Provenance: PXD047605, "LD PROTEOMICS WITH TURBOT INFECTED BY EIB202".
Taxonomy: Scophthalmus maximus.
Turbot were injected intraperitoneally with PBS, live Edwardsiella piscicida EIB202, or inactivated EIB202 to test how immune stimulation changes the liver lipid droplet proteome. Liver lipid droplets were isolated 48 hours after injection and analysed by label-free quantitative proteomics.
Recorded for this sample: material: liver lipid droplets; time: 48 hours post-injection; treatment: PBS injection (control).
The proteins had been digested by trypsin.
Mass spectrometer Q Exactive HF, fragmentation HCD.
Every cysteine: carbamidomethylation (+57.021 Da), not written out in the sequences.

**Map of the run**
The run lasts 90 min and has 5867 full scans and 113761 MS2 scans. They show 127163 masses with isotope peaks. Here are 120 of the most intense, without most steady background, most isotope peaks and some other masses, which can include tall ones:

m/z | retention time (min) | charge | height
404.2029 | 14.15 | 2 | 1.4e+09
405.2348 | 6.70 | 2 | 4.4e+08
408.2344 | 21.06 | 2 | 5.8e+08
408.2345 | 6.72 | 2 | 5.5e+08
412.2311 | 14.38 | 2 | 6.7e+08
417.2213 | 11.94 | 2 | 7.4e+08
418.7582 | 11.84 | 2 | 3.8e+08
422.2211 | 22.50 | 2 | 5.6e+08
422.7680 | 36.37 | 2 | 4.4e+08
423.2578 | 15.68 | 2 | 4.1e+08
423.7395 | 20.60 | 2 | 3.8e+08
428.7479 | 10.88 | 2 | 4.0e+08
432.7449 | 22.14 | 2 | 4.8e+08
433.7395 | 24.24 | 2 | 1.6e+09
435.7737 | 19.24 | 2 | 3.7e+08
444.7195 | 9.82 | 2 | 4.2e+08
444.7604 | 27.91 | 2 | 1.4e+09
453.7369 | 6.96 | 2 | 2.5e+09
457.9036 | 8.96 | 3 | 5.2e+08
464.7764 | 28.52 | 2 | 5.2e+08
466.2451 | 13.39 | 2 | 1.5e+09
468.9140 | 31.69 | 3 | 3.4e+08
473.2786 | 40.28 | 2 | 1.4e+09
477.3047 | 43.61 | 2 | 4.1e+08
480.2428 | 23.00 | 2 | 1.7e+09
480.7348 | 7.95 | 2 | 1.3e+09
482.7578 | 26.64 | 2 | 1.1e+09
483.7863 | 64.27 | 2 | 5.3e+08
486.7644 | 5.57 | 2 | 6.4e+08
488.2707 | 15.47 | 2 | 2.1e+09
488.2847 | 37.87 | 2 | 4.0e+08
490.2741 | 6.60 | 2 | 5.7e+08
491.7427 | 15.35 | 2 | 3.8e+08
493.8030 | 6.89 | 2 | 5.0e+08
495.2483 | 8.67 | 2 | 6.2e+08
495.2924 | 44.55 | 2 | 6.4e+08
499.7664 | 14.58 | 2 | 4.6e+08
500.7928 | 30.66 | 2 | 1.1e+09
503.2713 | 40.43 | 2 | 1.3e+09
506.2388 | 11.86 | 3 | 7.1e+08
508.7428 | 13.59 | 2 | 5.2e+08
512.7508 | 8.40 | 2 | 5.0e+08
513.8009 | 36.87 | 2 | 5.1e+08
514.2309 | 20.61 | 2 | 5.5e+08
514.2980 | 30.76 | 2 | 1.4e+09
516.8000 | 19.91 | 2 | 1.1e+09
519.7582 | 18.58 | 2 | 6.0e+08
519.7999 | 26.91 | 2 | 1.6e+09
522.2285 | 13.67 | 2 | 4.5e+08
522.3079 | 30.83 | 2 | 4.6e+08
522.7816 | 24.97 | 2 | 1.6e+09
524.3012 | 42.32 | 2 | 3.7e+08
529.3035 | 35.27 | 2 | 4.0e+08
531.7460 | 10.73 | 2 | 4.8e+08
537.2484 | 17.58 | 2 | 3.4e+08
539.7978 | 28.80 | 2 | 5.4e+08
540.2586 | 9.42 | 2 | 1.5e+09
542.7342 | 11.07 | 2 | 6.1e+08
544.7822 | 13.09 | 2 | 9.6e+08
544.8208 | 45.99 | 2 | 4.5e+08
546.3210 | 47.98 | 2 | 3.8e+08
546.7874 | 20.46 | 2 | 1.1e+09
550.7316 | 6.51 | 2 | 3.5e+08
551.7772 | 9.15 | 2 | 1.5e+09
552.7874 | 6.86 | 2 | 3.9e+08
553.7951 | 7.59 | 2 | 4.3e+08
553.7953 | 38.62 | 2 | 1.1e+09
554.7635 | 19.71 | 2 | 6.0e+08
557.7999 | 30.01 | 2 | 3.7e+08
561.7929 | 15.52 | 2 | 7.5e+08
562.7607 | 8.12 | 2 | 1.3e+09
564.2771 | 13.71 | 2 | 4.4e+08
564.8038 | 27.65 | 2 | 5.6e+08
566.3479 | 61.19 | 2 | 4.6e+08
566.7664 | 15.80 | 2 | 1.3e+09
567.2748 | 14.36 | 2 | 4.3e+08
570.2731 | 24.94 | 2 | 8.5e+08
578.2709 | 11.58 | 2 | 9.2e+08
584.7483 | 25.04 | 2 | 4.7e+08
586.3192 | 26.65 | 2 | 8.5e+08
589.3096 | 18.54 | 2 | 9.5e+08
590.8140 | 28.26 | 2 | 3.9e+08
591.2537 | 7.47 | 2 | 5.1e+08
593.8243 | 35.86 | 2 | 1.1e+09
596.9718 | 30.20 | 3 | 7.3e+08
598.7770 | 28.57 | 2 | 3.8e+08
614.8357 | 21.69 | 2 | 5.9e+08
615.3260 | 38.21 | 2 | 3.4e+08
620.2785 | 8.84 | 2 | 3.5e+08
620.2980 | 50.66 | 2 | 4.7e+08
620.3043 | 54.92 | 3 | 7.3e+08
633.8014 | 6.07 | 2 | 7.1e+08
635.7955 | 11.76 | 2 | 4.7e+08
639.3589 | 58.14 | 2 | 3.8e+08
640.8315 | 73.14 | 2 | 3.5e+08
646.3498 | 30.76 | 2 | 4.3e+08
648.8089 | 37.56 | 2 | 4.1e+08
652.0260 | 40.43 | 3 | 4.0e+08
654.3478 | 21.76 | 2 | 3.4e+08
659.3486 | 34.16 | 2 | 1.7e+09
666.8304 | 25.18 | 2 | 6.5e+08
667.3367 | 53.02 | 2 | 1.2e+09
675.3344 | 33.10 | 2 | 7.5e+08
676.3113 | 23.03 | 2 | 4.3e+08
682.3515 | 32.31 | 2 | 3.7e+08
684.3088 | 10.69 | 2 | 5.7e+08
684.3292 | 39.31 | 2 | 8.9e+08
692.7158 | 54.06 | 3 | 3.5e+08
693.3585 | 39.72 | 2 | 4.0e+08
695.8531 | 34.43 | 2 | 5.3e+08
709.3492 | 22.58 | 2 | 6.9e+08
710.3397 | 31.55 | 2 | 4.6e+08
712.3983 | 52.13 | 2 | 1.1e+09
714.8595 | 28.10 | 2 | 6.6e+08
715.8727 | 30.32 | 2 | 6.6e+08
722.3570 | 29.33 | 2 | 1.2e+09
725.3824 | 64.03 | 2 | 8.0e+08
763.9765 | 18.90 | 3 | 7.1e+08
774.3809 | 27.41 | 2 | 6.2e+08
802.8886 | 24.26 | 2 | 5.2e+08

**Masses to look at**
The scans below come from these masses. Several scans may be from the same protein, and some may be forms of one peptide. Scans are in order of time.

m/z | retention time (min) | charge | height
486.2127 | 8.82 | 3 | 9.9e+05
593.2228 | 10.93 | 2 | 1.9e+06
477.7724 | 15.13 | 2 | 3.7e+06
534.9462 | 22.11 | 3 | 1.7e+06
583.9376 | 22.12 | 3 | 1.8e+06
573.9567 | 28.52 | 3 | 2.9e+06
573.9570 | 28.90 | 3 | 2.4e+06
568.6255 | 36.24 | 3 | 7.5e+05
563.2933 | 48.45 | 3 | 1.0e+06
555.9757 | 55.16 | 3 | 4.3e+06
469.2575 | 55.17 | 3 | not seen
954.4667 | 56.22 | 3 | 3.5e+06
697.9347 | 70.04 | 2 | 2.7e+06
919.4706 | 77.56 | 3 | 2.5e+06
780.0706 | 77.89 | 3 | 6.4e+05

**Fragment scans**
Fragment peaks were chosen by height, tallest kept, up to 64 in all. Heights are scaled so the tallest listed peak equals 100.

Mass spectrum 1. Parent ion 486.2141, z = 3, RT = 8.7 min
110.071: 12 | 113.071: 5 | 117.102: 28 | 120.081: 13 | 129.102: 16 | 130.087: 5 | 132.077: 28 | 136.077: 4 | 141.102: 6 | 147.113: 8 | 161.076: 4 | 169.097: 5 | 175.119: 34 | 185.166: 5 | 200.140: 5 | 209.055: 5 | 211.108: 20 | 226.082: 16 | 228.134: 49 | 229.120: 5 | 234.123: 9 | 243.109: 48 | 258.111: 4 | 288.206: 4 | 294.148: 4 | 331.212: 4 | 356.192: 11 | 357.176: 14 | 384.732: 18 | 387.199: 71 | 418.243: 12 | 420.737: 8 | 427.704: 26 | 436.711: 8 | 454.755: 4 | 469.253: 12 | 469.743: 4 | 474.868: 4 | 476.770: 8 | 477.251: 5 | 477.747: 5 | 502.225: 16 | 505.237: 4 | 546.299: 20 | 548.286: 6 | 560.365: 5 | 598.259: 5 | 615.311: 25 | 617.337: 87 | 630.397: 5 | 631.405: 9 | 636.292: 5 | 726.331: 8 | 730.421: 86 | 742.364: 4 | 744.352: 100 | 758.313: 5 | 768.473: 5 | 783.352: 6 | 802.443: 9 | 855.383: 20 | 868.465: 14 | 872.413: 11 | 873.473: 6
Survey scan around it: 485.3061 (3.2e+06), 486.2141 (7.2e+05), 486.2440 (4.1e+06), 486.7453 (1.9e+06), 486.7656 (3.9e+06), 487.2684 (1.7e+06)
Top hit: NFGEDM(ox)DDEKLK - 45%; something else - 55%
Protein: Polyadenylate-binding protein (LOC118299028, A0A8D3AG15), if the peptide is right
Peak labels: 129.102 y1-H2O; 120.081 Imm-F; 234.123 a2; 147.113 y1; 598.259 y10++; 130.087 y1-NH3; 505.237 y8++
Further peaks fit a co-eluting peptide: NQIAQSGVR [z=2] - 175.119 y1; 243.109 b2; 356.192 b3; 418.243 y4; 546.299 y5; 617.337 y6; 730.421 y7

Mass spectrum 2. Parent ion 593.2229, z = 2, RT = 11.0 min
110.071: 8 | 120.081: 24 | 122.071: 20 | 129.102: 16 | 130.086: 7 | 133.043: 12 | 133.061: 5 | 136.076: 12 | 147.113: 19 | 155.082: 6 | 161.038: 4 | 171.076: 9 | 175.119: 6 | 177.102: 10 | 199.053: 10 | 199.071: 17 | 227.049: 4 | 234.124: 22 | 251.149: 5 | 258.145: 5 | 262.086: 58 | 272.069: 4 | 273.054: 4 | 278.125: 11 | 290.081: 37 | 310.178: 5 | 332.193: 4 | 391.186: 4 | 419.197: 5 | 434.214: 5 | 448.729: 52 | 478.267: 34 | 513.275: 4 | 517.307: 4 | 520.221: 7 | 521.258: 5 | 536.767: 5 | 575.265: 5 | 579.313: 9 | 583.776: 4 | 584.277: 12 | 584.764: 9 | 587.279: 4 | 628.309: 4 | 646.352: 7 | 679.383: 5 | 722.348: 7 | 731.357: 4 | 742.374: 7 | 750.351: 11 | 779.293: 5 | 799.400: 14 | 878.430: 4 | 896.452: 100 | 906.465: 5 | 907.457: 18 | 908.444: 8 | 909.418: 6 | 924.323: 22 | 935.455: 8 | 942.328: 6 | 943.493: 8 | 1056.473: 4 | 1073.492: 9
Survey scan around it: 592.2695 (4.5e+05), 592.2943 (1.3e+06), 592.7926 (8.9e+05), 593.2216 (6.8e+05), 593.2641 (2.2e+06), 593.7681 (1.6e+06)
Top hit: NFGDDMDDEK - 90%
Protein: a variant or close relative of Polyadenylate-binding protein (LOC118299028, A0A8D3AG15)
Peak labels: 120.081 Imm-F; 234.124 a2; 924.323 y8; 147.113 y1; 129.102 y1-H2O; 130.086 y1-NH3; 258.145 y2-H2O; 391.186 y3
Further peaks fit a co-eluting peptide: CEPGYTPAYK [z=2] - 290.081 b2; 310.178 y2; 478.267 y4; 579.313 y5; 742.374 y6; 799.400 y7; 896.452 y8

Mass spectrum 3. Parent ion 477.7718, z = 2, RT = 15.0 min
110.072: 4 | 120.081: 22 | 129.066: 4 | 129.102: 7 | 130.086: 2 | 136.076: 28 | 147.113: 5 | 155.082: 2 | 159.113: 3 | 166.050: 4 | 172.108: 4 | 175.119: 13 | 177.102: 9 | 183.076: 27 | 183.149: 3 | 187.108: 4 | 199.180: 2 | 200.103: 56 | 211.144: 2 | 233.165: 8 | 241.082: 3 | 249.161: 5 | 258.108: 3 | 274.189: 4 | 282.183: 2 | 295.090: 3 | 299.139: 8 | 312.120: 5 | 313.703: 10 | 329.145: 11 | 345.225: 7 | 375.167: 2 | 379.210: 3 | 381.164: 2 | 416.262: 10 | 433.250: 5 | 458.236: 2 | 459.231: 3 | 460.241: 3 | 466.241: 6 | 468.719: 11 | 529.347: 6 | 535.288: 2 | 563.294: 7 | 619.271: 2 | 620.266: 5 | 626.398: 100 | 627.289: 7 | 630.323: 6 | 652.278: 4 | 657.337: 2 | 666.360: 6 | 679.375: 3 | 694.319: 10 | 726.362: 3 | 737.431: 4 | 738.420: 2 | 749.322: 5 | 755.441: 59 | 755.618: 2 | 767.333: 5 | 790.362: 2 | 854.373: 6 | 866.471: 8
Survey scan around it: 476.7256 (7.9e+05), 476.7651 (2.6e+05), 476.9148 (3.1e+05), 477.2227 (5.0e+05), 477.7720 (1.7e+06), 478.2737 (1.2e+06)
Top hit: AQEPLAAVR - 99%
Protein: UBX domain-containing protein 1 (F2P81_008029, A0A6A4T9E5)
Peak labels: 626.398 y6; 755.441 y7; 200.103 b2; 183.076 b2-NH3; 175.119 y1; 329.145 b3; 416.262 y4; 313.703 y6++; 866.471 y8-NH3; 345.225 y3; 529.347 y5; 312.120 b3-NH3; 433.250 y8-H2O++; 274.189 y2; 737.431 y7-H2O; 172.108 a2; 183.149 int(PL-CO); 258.108 int(QE); 738.420 y7-NH3; 211.144 int(PL); 282.183 int(PLA)

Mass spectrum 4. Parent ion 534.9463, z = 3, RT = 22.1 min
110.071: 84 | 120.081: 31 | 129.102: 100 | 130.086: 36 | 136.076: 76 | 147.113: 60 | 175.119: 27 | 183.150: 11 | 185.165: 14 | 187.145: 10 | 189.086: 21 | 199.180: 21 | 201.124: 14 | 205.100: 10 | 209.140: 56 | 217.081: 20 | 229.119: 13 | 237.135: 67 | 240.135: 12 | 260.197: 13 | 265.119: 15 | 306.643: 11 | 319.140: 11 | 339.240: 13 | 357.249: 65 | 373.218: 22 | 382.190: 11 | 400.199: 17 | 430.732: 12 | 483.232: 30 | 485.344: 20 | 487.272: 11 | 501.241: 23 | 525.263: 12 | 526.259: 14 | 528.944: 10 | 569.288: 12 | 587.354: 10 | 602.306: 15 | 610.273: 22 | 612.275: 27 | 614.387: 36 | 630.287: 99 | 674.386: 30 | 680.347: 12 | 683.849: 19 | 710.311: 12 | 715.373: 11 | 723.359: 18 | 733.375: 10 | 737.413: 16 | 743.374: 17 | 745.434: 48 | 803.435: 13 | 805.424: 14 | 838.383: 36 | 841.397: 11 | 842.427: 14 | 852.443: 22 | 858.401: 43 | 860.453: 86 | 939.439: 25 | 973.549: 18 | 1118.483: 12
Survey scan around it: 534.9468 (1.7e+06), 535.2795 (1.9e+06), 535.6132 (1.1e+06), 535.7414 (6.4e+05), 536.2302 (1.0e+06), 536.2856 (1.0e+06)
Top hit: HVYTELDMEKPLK - 99%
Protein: UBX domain-containing protein 1 (F2P81_008029, A0A6A4T9E5)
Peak labels: 129.102 y1-H2O; 630.287 b5; 860.453 y7; 110.071 Imm-H; 136.076 Imm-Y; 237.135 b2; 357.249 y3; 147.113 y1; 209.140 a2; 745.434 y6; 858.401 b7; 130.086 y1-NH3; 614.387 y5; 483.232 b4-H2O; 612.275 b5-H2O; 501.241 b4; 373.218 y6++; 485.344 y4; 683.849 y11++; 973.549 y8; 743.374 b6; 400.199 b3; 265.119 int(YT); 201.124 int(LD-CO); 339.240 y3-H2O; 229.119 int(LD); 260.197 y2; 430.732 y7++; 1118.483 b9; 715.373 a6; 306.643 b5-H2O++; 487.272 y8++; 382.190 b3-H2O; 528.944 precursor-H2O+++
Further peaks fit a co-eluting peptide: MTDICFQR [z=2] - 175.119 y1; 610.273 y4; 723.359 y5; 838.383 y6; 939.439 y7

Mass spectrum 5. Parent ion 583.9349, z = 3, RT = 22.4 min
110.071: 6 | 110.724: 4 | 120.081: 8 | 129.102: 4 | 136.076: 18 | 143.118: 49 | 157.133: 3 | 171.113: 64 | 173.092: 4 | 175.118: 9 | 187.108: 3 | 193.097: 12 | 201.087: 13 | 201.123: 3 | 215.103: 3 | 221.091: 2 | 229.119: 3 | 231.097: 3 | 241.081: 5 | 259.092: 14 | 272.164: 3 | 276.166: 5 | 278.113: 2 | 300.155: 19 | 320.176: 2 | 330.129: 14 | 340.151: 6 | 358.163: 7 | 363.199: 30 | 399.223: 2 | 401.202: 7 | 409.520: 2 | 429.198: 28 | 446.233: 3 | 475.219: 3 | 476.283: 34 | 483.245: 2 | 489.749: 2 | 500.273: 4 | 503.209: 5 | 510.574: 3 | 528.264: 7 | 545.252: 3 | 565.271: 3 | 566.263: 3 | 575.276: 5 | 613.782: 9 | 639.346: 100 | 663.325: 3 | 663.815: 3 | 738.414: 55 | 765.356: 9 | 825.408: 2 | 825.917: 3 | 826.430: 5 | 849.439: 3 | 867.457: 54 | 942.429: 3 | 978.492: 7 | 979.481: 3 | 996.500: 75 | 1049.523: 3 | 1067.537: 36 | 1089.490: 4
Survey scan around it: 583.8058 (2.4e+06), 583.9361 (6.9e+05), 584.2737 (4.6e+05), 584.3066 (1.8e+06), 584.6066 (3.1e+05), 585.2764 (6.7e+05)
Top hit: GYGFVHFETHEAAER - 90%
Protein: Polyadenylate-binding protein (LOC118299028, A0A8D3AG15)
Peak labels: 136.076 Imm-Y; 193.097 a2; 613.782 y10++; 175.118 y1; 765.356 y13++; 120.081 Imm-F; 110.071 Imm-H; 575.276 y5; 1089.490 y9; 545.252 y9++; 446.233 y4; 942.429 y8; 663.325 y11++; 510.574 y13+++; 278.113 b3; 221.091 b2
Further peaks fit a co-eluting peptide: VAEEVYLSTR [z=2] - 171.113 b2; 276.166 y2; 300.155 b3; 363.199 y3; 429.198 b4; 476.283 y4; 528.264 b5; 639.346 y5; 738.414 y6; 867.457 y7; 996.500 y8; 1067.537 y9

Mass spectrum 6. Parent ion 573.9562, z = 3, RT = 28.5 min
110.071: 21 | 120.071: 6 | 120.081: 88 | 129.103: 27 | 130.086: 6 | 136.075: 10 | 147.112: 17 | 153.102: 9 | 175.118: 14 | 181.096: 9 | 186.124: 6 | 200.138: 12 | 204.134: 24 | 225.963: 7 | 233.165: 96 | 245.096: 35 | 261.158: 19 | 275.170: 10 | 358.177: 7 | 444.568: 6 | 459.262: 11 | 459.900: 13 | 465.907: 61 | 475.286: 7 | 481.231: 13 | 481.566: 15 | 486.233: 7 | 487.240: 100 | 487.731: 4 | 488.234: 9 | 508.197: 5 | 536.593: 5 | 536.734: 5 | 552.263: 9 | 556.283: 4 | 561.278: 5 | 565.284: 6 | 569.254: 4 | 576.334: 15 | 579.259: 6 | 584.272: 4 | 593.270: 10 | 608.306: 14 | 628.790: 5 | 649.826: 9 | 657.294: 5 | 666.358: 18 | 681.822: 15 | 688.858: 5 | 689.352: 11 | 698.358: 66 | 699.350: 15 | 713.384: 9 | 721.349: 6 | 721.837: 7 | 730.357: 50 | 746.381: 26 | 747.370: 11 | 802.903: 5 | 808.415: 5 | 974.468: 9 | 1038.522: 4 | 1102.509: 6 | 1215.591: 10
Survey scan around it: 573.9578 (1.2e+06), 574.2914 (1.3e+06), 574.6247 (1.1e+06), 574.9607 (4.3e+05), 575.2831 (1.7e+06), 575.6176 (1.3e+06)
Top hit: LFPM(ox)IQNM(ox)HTSLAGK - 99%
Protein: a variant or close relative of Polyadenylate-binding protein (LOC118299028, A0A8D3AG15)
Peak labels: 487.240 b4-H2O; 233.165 a2; 120.081 Imm-F; 730.357 y13++; 245.096 int(PM(ox)); 129.103 y1-H2O; 746.381 b6; 204.134 y2; 110.071 Imm-H; 261.158 b2; 147.112 y1; 681.822 y12++; 576.334 y6; 608.306 y11++; 275.170 y3; 1215.591 y11; 713.384 y7; 649.826 y12-CH4SO++; 974.468 y9; 475.286 y5; 486.233 int(PM(ox)IQ); 358.177 int(PM(ox)I); 721.837 y13-NH3++; 721.349 y13-H2O++; 1102.509 y10; 186.124 y2-H2O; 130.086 y1-NH3; 487.731 y9++; 1038.522 y10-CH4SO

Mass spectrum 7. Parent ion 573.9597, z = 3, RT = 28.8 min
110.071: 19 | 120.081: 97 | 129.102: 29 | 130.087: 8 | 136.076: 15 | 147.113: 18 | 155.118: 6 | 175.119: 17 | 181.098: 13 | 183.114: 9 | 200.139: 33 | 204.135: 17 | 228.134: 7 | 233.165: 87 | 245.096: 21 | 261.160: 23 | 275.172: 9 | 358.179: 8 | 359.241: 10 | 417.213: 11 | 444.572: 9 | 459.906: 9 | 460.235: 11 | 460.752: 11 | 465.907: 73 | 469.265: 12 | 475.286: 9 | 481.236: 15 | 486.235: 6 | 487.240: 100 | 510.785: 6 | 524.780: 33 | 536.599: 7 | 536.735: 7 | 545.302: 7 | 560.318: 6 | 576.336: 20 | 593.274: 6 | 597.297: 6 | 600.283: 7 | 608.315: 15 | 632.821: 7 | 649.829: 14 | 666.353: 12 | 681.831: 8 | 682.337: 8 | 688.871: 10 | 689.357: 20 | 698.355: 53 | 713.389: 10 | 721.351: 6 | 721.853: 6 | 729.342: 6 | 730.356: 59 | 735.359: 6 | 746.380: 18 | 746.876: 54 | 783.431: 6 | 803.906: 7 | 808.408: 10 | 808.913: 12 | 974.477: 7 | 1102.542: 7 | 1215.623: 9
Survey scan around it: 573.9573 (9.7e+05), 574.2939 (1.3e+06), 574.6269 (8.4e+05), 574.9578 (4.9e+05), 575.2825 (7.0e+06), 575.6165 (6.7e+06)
The same precursor as scan 6 and at about the same time. The peaks in common include that scan's y3, y5, y6, y7, y9, y11++, y12++ and y13++.
Top hit: LFPM(ox)IQNM(ox)HTSLAGK - 99%
Protein: a variant or close relative of Polyadenylate-binding protein (LOC118299028, A0A8D3AG15)
Peak labels: 487.240 b4-H2O; 120.081 Imm-F; 233.165 a2; 730.356 y13++; 698.355 y13-CH4SO++; 129.102 y1-H2O; 261.160 b2; 245.096 int(PM(ox)); 576.336 y6; 110.071 Imm-H; 147.113 y1; 204.135 y2; 608.315 y11++; 649.829 y12-CH4SO++; 713.389 y7; 475.286 y5; 275.172 y3; 1215.623 y11; 682.337 y12++ M+1; 130.087 y1-NH3; 681.831 y12++; 358.179 int(PM(ox)I); 974.477 y9; 600.283 int(PM(ox)IQN); 1102.542 y10; 721.853 y13-NH3++; 486.235 int(PM(ox)IQ); 721.351 y13-H2O++

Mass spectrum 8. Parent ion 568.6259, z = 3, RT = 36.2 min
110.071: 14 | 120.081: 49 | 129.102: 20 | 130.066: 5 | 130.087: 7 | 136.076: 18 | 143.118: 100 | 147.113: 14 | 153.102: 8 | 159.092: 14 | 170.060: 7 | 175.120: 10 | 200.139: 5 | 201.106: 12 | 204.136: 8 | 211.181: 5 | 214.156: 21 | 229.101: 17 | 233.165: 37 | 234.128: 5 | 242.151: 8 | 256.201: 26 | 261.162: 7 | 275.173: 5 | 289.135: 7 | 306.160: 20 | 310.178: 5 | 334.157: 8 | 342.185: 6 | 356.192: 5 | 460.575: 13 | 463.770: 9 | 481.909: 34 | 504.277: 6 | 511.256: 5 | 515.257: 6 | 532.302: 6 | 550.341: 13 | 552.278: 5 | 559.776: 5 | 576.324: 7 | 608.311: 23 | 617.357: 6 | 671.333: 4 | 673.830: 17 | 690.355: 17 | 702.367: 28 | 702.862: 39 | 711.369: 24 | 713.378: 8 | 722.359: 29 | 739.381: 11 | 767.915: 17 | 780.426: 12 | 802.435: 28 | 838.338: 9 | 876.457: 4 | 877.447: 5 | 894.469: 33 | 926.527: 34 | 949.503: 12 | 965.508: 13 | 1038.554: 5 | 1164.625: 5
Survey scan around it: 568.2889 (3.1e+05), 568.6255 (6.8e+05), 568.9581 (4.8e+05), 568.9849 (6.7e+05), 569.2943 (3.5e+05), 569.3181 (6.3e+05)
Relative to scan 6, the neutral mass is about 15.99 Da lighter. The peaks in common include scan 6's b2, y1, y2, y3 and y11++. Moved by the same mass, divided by the ion's charge: that scan's y12++ to 673.830, y13++ to 722.359.
Top hit: LFPMIQNM(ox)HTSLAGK - 85%; something else - 15%
Protein: a variant or close relative of Polyadenylate-binding protein (LOC118299028, A0A8D3AG15)
Peak labels: 120.081 Imm-F; 233.165 a2; 481.909 y13+++; 722.359 y13++; 608.311 y11++; 129.102 y1-H2O; 673.830 y12++; 690.355 y13-CH4SO++; 110.071 Imm-H; 147.113 y1; 242.151 int(LAG); 204.136 y2; 713.378 b6-NH3; 261.162 b2; 130.087 y1-NH3; 342.185 int(PMI); 356.192 int(IQN); 275.173 y3

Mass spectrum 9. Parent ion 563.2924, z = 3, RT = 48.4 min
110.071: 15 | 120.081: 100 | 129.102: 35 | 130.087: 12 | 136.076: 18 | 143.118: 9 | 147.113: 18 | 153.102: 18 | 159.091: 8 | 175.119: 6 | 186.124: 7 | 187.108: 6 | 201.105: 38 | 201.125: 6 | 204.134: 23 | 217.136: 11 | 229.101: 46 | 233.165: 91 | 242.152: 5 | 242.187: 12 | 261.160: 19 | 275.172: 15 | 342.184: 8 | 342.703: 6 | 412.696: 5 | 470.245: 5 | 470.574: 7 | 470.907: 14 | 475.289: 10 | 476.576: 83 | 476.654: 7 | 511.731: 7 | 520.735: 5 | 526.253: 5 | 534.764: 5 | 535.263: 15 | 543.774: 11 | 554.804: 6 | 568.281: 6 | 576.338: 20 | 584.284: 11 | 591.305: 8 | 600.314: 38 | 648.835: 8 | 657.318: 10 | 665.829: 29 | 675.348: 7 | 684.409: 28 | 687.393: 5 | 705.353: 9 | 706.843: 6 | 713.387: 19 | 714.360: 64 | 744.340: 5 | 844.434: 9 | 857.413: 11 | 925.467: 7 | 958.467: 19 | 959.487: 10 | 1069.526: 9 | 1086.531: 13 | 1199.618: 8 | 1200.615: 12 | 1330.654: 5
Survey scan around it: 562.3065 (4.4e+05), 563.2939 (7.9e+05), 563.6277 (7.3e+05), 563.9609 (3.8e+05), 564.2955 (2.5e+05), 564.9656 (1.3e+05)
Against scan 8, this peptide measures about 16.00 Da lighter. The peaks in common include scan 8's b2, y1, y2 and y3. Moved by the same mass, divided by the ion's charge: scan 8's y11++ to 600.314, y12++ to 665.829, y13++ to 714.360, y13+++ to 476.576.
Top hit: LFPMIQNMHTSLAGK - 99%
Protein: a variant or close relative of Polyadenylate-binding protein (LOC118299028, A0A8D3AG15)
Peak labels: 120.081 Imm-F; 233.165 a2; 476.576 y13+++; 714.360 y13++; 229.101 int(PM); 600.314 y11++; 201.105 int(PM-CO); 129.102 y1-H2O; 665.829 y12++; 204.134 y2; 576.338 y6; 713.387 y7; 261.160 b2; 958.467 y9; 147.113 y1; 535.263 y10-NH3++; 275.172 y3; 110.071 Imm-H; 1086.531 y10; 130.087 y1-NH3; 1200.615 y11 M+1; 584.284 int(PMIQN); 543.774 y10++; 475.289 y5; 657.318 y12-NH3++; 1069.526 y10-NH3; 705.353 y13-H2O++; 844.434 b7; 342.184 int(PMI); 1199.618 y11; 591.305 y11-H2O++; 186.124 y2-H2O; 201.125 int(SL); 187.108 y2-NH3; 534.764 y10-H2O++; 1330.654 y12; 470.245 int(PMIQ); 242.152 int(IQ)

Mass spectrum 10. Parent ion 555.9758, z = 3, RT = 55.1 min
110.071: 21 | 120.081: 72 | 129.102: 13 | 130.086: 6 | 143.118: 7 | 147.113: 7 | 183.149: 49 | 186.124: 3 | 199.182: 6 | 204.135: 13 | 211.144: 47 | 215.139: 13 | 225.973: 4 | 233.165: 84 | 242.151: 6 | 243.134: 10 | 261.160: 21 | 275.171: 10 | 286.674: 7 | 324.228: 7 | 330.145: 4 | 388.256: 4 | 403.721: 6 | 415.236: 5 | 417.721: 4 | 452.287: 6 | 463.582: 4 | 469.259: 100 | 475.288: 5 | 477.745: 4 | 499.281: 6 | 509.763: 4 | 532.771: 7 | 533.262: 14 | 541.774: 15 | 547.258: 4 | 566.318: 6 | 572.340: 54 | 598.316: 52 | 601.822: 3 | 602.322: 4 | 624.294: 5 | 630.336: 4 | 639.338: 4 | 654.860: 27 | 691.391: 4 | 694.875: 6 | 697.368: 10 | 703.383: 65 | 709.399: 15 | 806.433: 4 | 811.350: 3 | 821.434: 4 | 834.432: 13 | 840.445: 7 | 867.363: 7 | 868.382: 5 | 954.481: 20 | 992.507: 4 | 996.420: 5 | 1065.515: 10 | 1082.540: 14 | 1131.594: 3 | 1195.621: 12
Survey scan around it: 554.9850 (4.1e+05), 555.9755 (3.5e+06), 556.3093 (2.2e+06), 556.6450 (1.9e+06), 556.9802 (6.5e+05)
Top hit: LFPLIQNMHPSLAGK - 99%
Protein: Polyadenylate-binding protein (LOC118299028, A0A8D3AG15)
Peak labels: 469.259 y13+++; 233.165 a2; 120.081 Imm-F; 703.383 y13++; 572.340 y6; 598.316 y11++; 183.149 int(PL-CO); 211.144 int(PL); 654.860 y12++; 110.071 Imm-H; 261.160 b2; 954.481 y9; 541.774 y10++; 709.399 y7; 533.262 y10-NH3++; 1082.540 y10; 204.135 y2; 129.102 y1-H2O; 1195.621 y11; 275.171 y3; 1065.515 y10-NH3; 697.368 int(PLIQNM); 147.113 y1; 840.445 y8; 324.228 int(PLI); 532.771 y10-H2O++; 286.674 y6++; 694.875 y13-NH3++; 242.151 int(IQ); 130.086 y1-NH3; 452.287 int(PLIQ); 475.288 y5; 477.745 y9++; 691.391 y7-H2O; 388.256 y4; 186.124 y2-H2O

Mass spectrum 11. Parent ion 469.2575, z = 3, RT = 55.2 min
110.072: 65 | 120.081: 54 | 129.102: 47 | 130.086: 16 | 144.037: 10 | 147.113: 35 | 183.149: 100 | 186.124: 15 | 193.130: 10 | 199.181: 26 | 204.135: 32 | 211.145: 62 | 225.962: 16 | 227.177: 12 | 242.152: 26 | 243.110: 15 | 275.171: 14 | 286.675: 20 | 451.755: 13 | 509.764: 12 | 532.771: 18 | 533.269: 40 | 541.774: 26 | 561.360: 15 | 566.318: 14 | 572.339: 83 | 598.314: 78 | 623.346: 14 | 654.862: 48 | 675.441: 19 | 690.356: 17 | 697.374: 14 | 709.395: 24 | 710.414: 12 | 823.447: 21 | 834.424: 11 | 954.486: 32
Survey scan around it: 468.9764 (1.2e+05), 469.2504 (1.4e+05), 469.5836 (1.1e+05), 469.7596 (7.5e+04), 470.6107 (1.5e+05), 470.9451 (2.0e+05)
Relative to scan 10, the neutral mass is about 260.15 Da lighter. Recurring here: scan 10's y3, y6, y6++, y7, y9, y10++, y11++ and y12++.
Top hit: PLIQNMHPSLAGK - 99%
Protein: Polyadenylate-binding protein (LOC118299028, A0A8D3AG15)
Peak labels: 183.149 a2; 572.339 y6; 598.314 y11++; 110.072 Imm-H; 211.145 b2; 654.862 y12++; 129.102 y1-H2O; 533.269 y10-NH3++; 147.113 y1; 204.135 y2; 954.486 y9; 199.181 int(LI-CO); 541.774 y10++; 242.152 int(IQ); 709.395 y7; 286.675 y6++; 532.771 y10-H2O++; 130.086 y1-NH3; 186.124 y2-H2O; 243.110 int(QN); 697.374 b6; 275.171 y3; 509.764 b9++; 227.177 int(LI); 834.424 b7; 193.130 b2-H2O

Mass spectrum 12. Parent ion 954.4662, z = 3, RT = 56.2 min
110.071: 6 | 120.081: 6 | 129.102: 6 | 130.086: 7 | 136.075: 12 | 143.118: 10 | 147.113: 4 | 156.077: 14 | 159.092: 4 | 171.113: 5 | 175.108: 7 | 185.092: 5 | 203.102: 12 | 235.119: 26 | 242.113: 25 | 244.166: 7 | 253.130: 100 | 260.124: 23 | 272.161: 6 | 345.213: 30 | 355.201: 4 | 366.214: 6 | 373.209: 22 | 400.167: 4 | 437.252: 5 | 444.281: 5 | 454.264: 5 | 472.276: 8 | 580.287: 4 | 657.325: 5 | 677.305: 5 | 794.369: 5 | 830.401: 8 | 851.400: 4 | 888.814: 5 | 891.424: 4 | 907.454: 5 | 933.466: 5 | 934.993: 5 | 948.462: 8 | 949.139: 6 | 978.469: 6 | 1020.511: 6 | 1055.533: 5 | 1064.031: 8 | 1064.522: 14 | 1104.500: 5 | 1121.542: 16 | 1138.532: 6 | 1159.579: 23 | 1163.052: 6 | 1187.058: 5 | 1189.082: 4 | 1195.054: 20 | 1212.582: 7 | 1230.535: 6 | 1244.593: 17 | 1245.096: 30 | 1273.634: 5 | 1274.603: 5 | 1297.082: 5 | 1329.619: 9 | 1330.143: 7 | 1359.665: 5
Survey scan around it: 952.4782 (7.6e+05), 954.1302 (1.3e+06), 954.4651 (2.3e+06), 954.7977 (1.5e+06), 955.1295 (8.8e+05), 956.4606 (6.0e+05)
Top hit: no reliable match

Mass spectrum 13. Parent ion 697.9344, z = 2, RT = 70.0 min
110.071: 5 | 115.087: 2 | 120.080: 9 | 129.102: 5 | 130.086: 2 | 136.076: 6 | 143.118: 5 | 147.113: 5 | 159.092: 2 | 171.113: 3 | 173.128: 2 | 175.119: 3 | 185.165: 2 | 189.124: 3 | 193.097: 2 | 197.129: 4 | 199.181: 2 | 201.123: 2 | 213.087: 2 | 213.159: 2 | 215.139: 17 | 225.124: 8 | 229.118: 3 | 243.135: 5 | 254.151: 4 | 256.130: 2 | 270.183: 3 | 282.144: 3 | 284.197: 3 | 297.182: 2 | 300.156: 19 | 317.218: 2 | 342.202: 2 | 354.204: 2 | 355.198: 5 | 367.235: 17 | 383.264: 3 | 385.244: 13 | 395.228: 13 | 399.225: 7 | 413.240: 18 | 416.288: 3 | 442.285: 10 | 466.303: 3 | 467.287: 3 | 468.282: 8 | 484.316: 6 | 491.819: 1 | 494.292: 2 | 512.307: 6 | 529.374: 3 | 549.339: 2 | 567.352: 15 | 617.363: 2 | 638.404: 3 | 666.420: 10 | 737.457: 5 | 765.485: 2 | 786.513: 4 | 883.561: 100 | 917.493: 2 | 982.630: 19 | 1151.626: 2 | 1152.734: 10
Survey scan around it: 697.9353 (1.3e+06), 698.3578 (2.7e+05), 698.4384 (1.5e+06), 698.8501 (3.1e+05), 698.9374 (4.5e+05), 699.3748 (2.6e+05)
Top hit: ELGLVPSAVLVVAK - 99%
Protein: UBX domain-containing protein 1 (F2P81_008029, A0A6A4T9E5)
Peak labels: 883.561 y9; 300.156 b3; 982.630 y10; 413.240 b4; 215.139 a2; 367.235 int(GLVP); 567.352 int(PSAVLV); 395.228 b4-H2O; 385.244 y8-NH3++; 1152.734 y12; 442.285 y9++; 225.124 b2-H2O; 468.282 int(PSAVL); 512.307 b5; 484.316 a5; 243.135 b2; 147.113 y1; 143.118 int(LG-CO); 355.198 int(VPSA); 129.102 y1-H2O; 197.129 int(VP); 786.513 y8; 270.183 int(GLV); 416.288 y4; 282.144 b3-H2O; 284.197 int(LGL); 529.374 y5; 171.113 int(LG); 383.264 int(LGLV); 494.292 b5-H2O; 185.165 int(LV-CO); 256.130 int(PSA); 317.218 y3; 130.086 y1-NH3; 213.159 int(LV); 201.123 y2-NH3; 491.819 y10++

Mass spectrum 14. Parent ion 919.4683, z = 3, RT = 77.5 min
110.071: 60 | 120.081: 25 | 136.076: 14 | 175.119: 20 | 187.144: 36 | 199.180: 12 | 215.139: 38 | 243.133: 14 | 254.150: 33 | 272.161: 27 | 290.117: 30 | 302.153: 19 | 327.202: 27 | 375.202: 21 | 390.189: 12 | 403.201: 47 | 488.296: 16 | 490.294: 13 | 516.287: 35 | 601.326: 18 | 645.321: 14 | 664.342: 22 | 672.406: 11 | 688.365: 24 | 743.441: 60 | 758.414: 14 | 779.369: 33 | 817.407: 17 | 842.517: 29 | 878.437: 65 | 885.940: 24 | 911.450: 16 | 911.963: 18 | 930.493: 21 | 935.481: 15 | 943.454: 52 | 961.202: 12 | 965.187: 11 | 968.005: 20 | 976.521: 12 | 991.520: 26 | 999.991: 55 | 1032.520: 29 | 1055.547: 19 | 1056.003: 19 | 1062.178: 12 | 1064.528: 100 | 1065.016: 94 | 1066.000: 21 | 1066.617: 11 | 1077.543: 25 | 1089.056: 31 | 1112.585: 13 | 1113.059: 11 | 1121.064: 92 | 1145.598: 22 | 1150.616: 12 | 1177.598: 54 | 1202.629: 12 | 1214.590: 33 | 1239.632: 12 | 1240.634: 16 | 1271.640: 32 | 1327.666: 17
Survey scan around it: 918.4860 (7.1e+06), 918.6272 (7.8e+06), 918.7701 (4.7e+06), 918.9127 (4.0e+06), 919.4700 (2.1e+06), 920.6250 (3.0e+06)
Top hit: ITGMLLEIDNSELLHM(ox)LESPESLR - 99%
Protein: Polyadenylate-binding protein (LOC118299028, A0A8D3AG15)
Peak labels: 1064.528 y18++; 1121.064 y19++; 110.071 Imm-H; 999.991 y17++; 1177.598 y20++; 943.454 y16++; 403.201 b4; 215.139 b2; 187.144 a2; 516.287 b5; 1214.590 y10; 254.150 b3-H2O; 1271.640 y22++; 1089.056 y19-CH4SO++; 290.117 int(TGM); 1032.520 y18-CH4SO++; 272.161 b3; 1077.543 y9; 885.940 y15++; 688.365 y6; 1145.598 y20-CH4SO++; 664.342 y11++; 930.493 y8; 175.119 y1; 1056.003 y18-NH3++; 302.153 int(GML); 601.326 y5; 817.407 y7; 1327.666 y11; 911.450 y16-CH4SO++; 243.133 int(LE); 758.414 b7; 1239.632 y22-CH4SO++

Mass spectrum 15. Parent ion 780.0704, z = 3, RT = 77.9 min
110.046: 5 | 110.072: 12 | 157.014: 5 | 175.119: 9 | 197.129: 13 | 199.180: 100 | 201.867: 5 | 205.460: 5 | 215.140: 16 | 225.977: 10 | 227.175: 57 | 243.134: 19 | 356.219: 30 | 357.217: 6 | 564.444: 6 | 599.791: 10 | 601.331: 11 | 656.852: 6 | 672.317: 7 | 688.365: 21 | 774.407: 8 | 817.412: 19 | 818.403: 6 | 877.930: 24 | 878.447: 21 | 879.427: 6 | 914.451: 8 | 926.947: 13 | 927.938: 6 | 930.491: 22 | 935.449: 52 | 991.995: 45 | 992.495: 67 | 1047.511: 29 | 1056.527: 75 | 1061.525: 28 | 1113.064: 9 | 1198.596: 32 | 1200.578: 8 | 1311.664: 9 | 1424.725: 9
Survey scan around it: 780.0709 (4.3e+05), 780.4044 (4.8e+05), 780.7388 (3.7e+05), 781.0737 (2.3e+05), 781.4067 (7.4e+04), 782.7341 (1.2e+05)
Against scan 14, this peptide measures about 418.19 Da lighter. Recurring here: that scan's y1, y5, y6, y7 and y8.
Top hit: LLEIDNSELLHMLESPESLR - 99%
Protein: Polyadenylate-binding protein (LOC118299028, A0A8D3AG15)
Peak labels: 199.180 a2; 1056.527 y18++; 992.495 y17++ M+1; 227.175 b2; 935.449 y16++; 991.995 y17++; 1198.596 y10; 356.219 b3; 1047.511 y18-H2O++; 1061.525 y9; 877.930 y15++; 930.491 y8; 688.365 y6; 817.412 y7; 243.134 int(LE); 215.140 int(LE-CO); 926.947 y16-NH3++; 110.072 Imm-H; 601.331 y5; 599.791 y10++; 1311.664 y11; 1113.064 y19++; 175.119 y1; 914.451 b8; 774.407 precursor-NH3+++

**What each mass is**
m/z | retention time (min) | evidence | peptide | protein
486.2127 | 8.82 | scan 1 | NFGEDM(ox)DDEKLK (only a guess) | Polyadenylate-binding protein (A0A8D3AG15), if the peptide is right
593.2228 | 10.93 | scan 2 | NFGDDMDDEK | a variant or close relative of Polyadenylate-binding protein (A0A8D3AG15)
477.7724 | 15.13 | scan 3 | AQEPLAAVR | UBX domain-containing protein 1 (A0A6A4T9E5)
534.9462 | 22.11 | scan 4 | HVYTELDMEKPLK | UBX domain-containing protein 1 (A0A6A4T9E5)
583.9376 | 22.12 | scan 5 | GYGFVHFETHEAAER | Polyadenylate-binding protein (A0A8D3AG15)
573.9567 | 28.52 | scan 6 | LFPM(ox)IQNM(ox)HTSLAGK | a variant or close relative of Polyadenylate-binding protein (A0A8D3AG15)
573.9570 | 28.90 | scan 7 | LFPM(ox)IQNM(ox)HTSLAGK | a variant or close relative of Polyadenylate-binding protein (A0A8D3AG15)
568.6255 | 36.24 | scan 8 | LFPMIQNM(ox)HTSLAGK | a variant or close relative of Polyadenylate-binding protein (A0A8D3AG15)
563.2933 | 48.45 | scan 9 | LFPMIQNMHTSLAGK | a variant or close relative of Polyadenylate-binding protein (A0A8D3AG15)
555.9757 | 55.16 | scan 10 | LFPLIQNMHPSLAGK | Polyadenylate-binding protein (A0A8D3AG15)
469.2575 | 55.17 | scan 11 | PLIQNMHPSLAGK | Polyadenylate-binding protein (A0A8D3AG15)
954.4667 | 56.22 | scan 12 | unassigned | -
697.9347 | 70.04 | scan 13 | ELGLVPSAVLVVAK | UBX domain-containing protein 1 (A0A6A4T9E5)
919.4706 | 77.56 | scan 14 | ITGMLLEIDNSELLHM(ox)LESPESLR | Polyadenylate-binding protein (A0A8D3AG15)
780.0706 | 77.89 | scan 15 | LLEIDNSELLHMLESPESLR | Polyadenylate-binding protein (A0A8D3AG15)

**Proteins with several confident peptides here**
- Scans 2, 5, 6, 7, 8, 9, 10, 11, 14 and 15: 7 peptides of Polyadenylate-binding protein (LOC118299028, A0A8D3AG15) or of its close relatives. Scan 1 may belong here too.
- Scans 3, 4 and 13: 3 peptides of UBX domain-containing protein 1 (F2P81_008029, A0A6A4T9E5). These scans cover residues 252-260 and 284-310 of its 311 residues.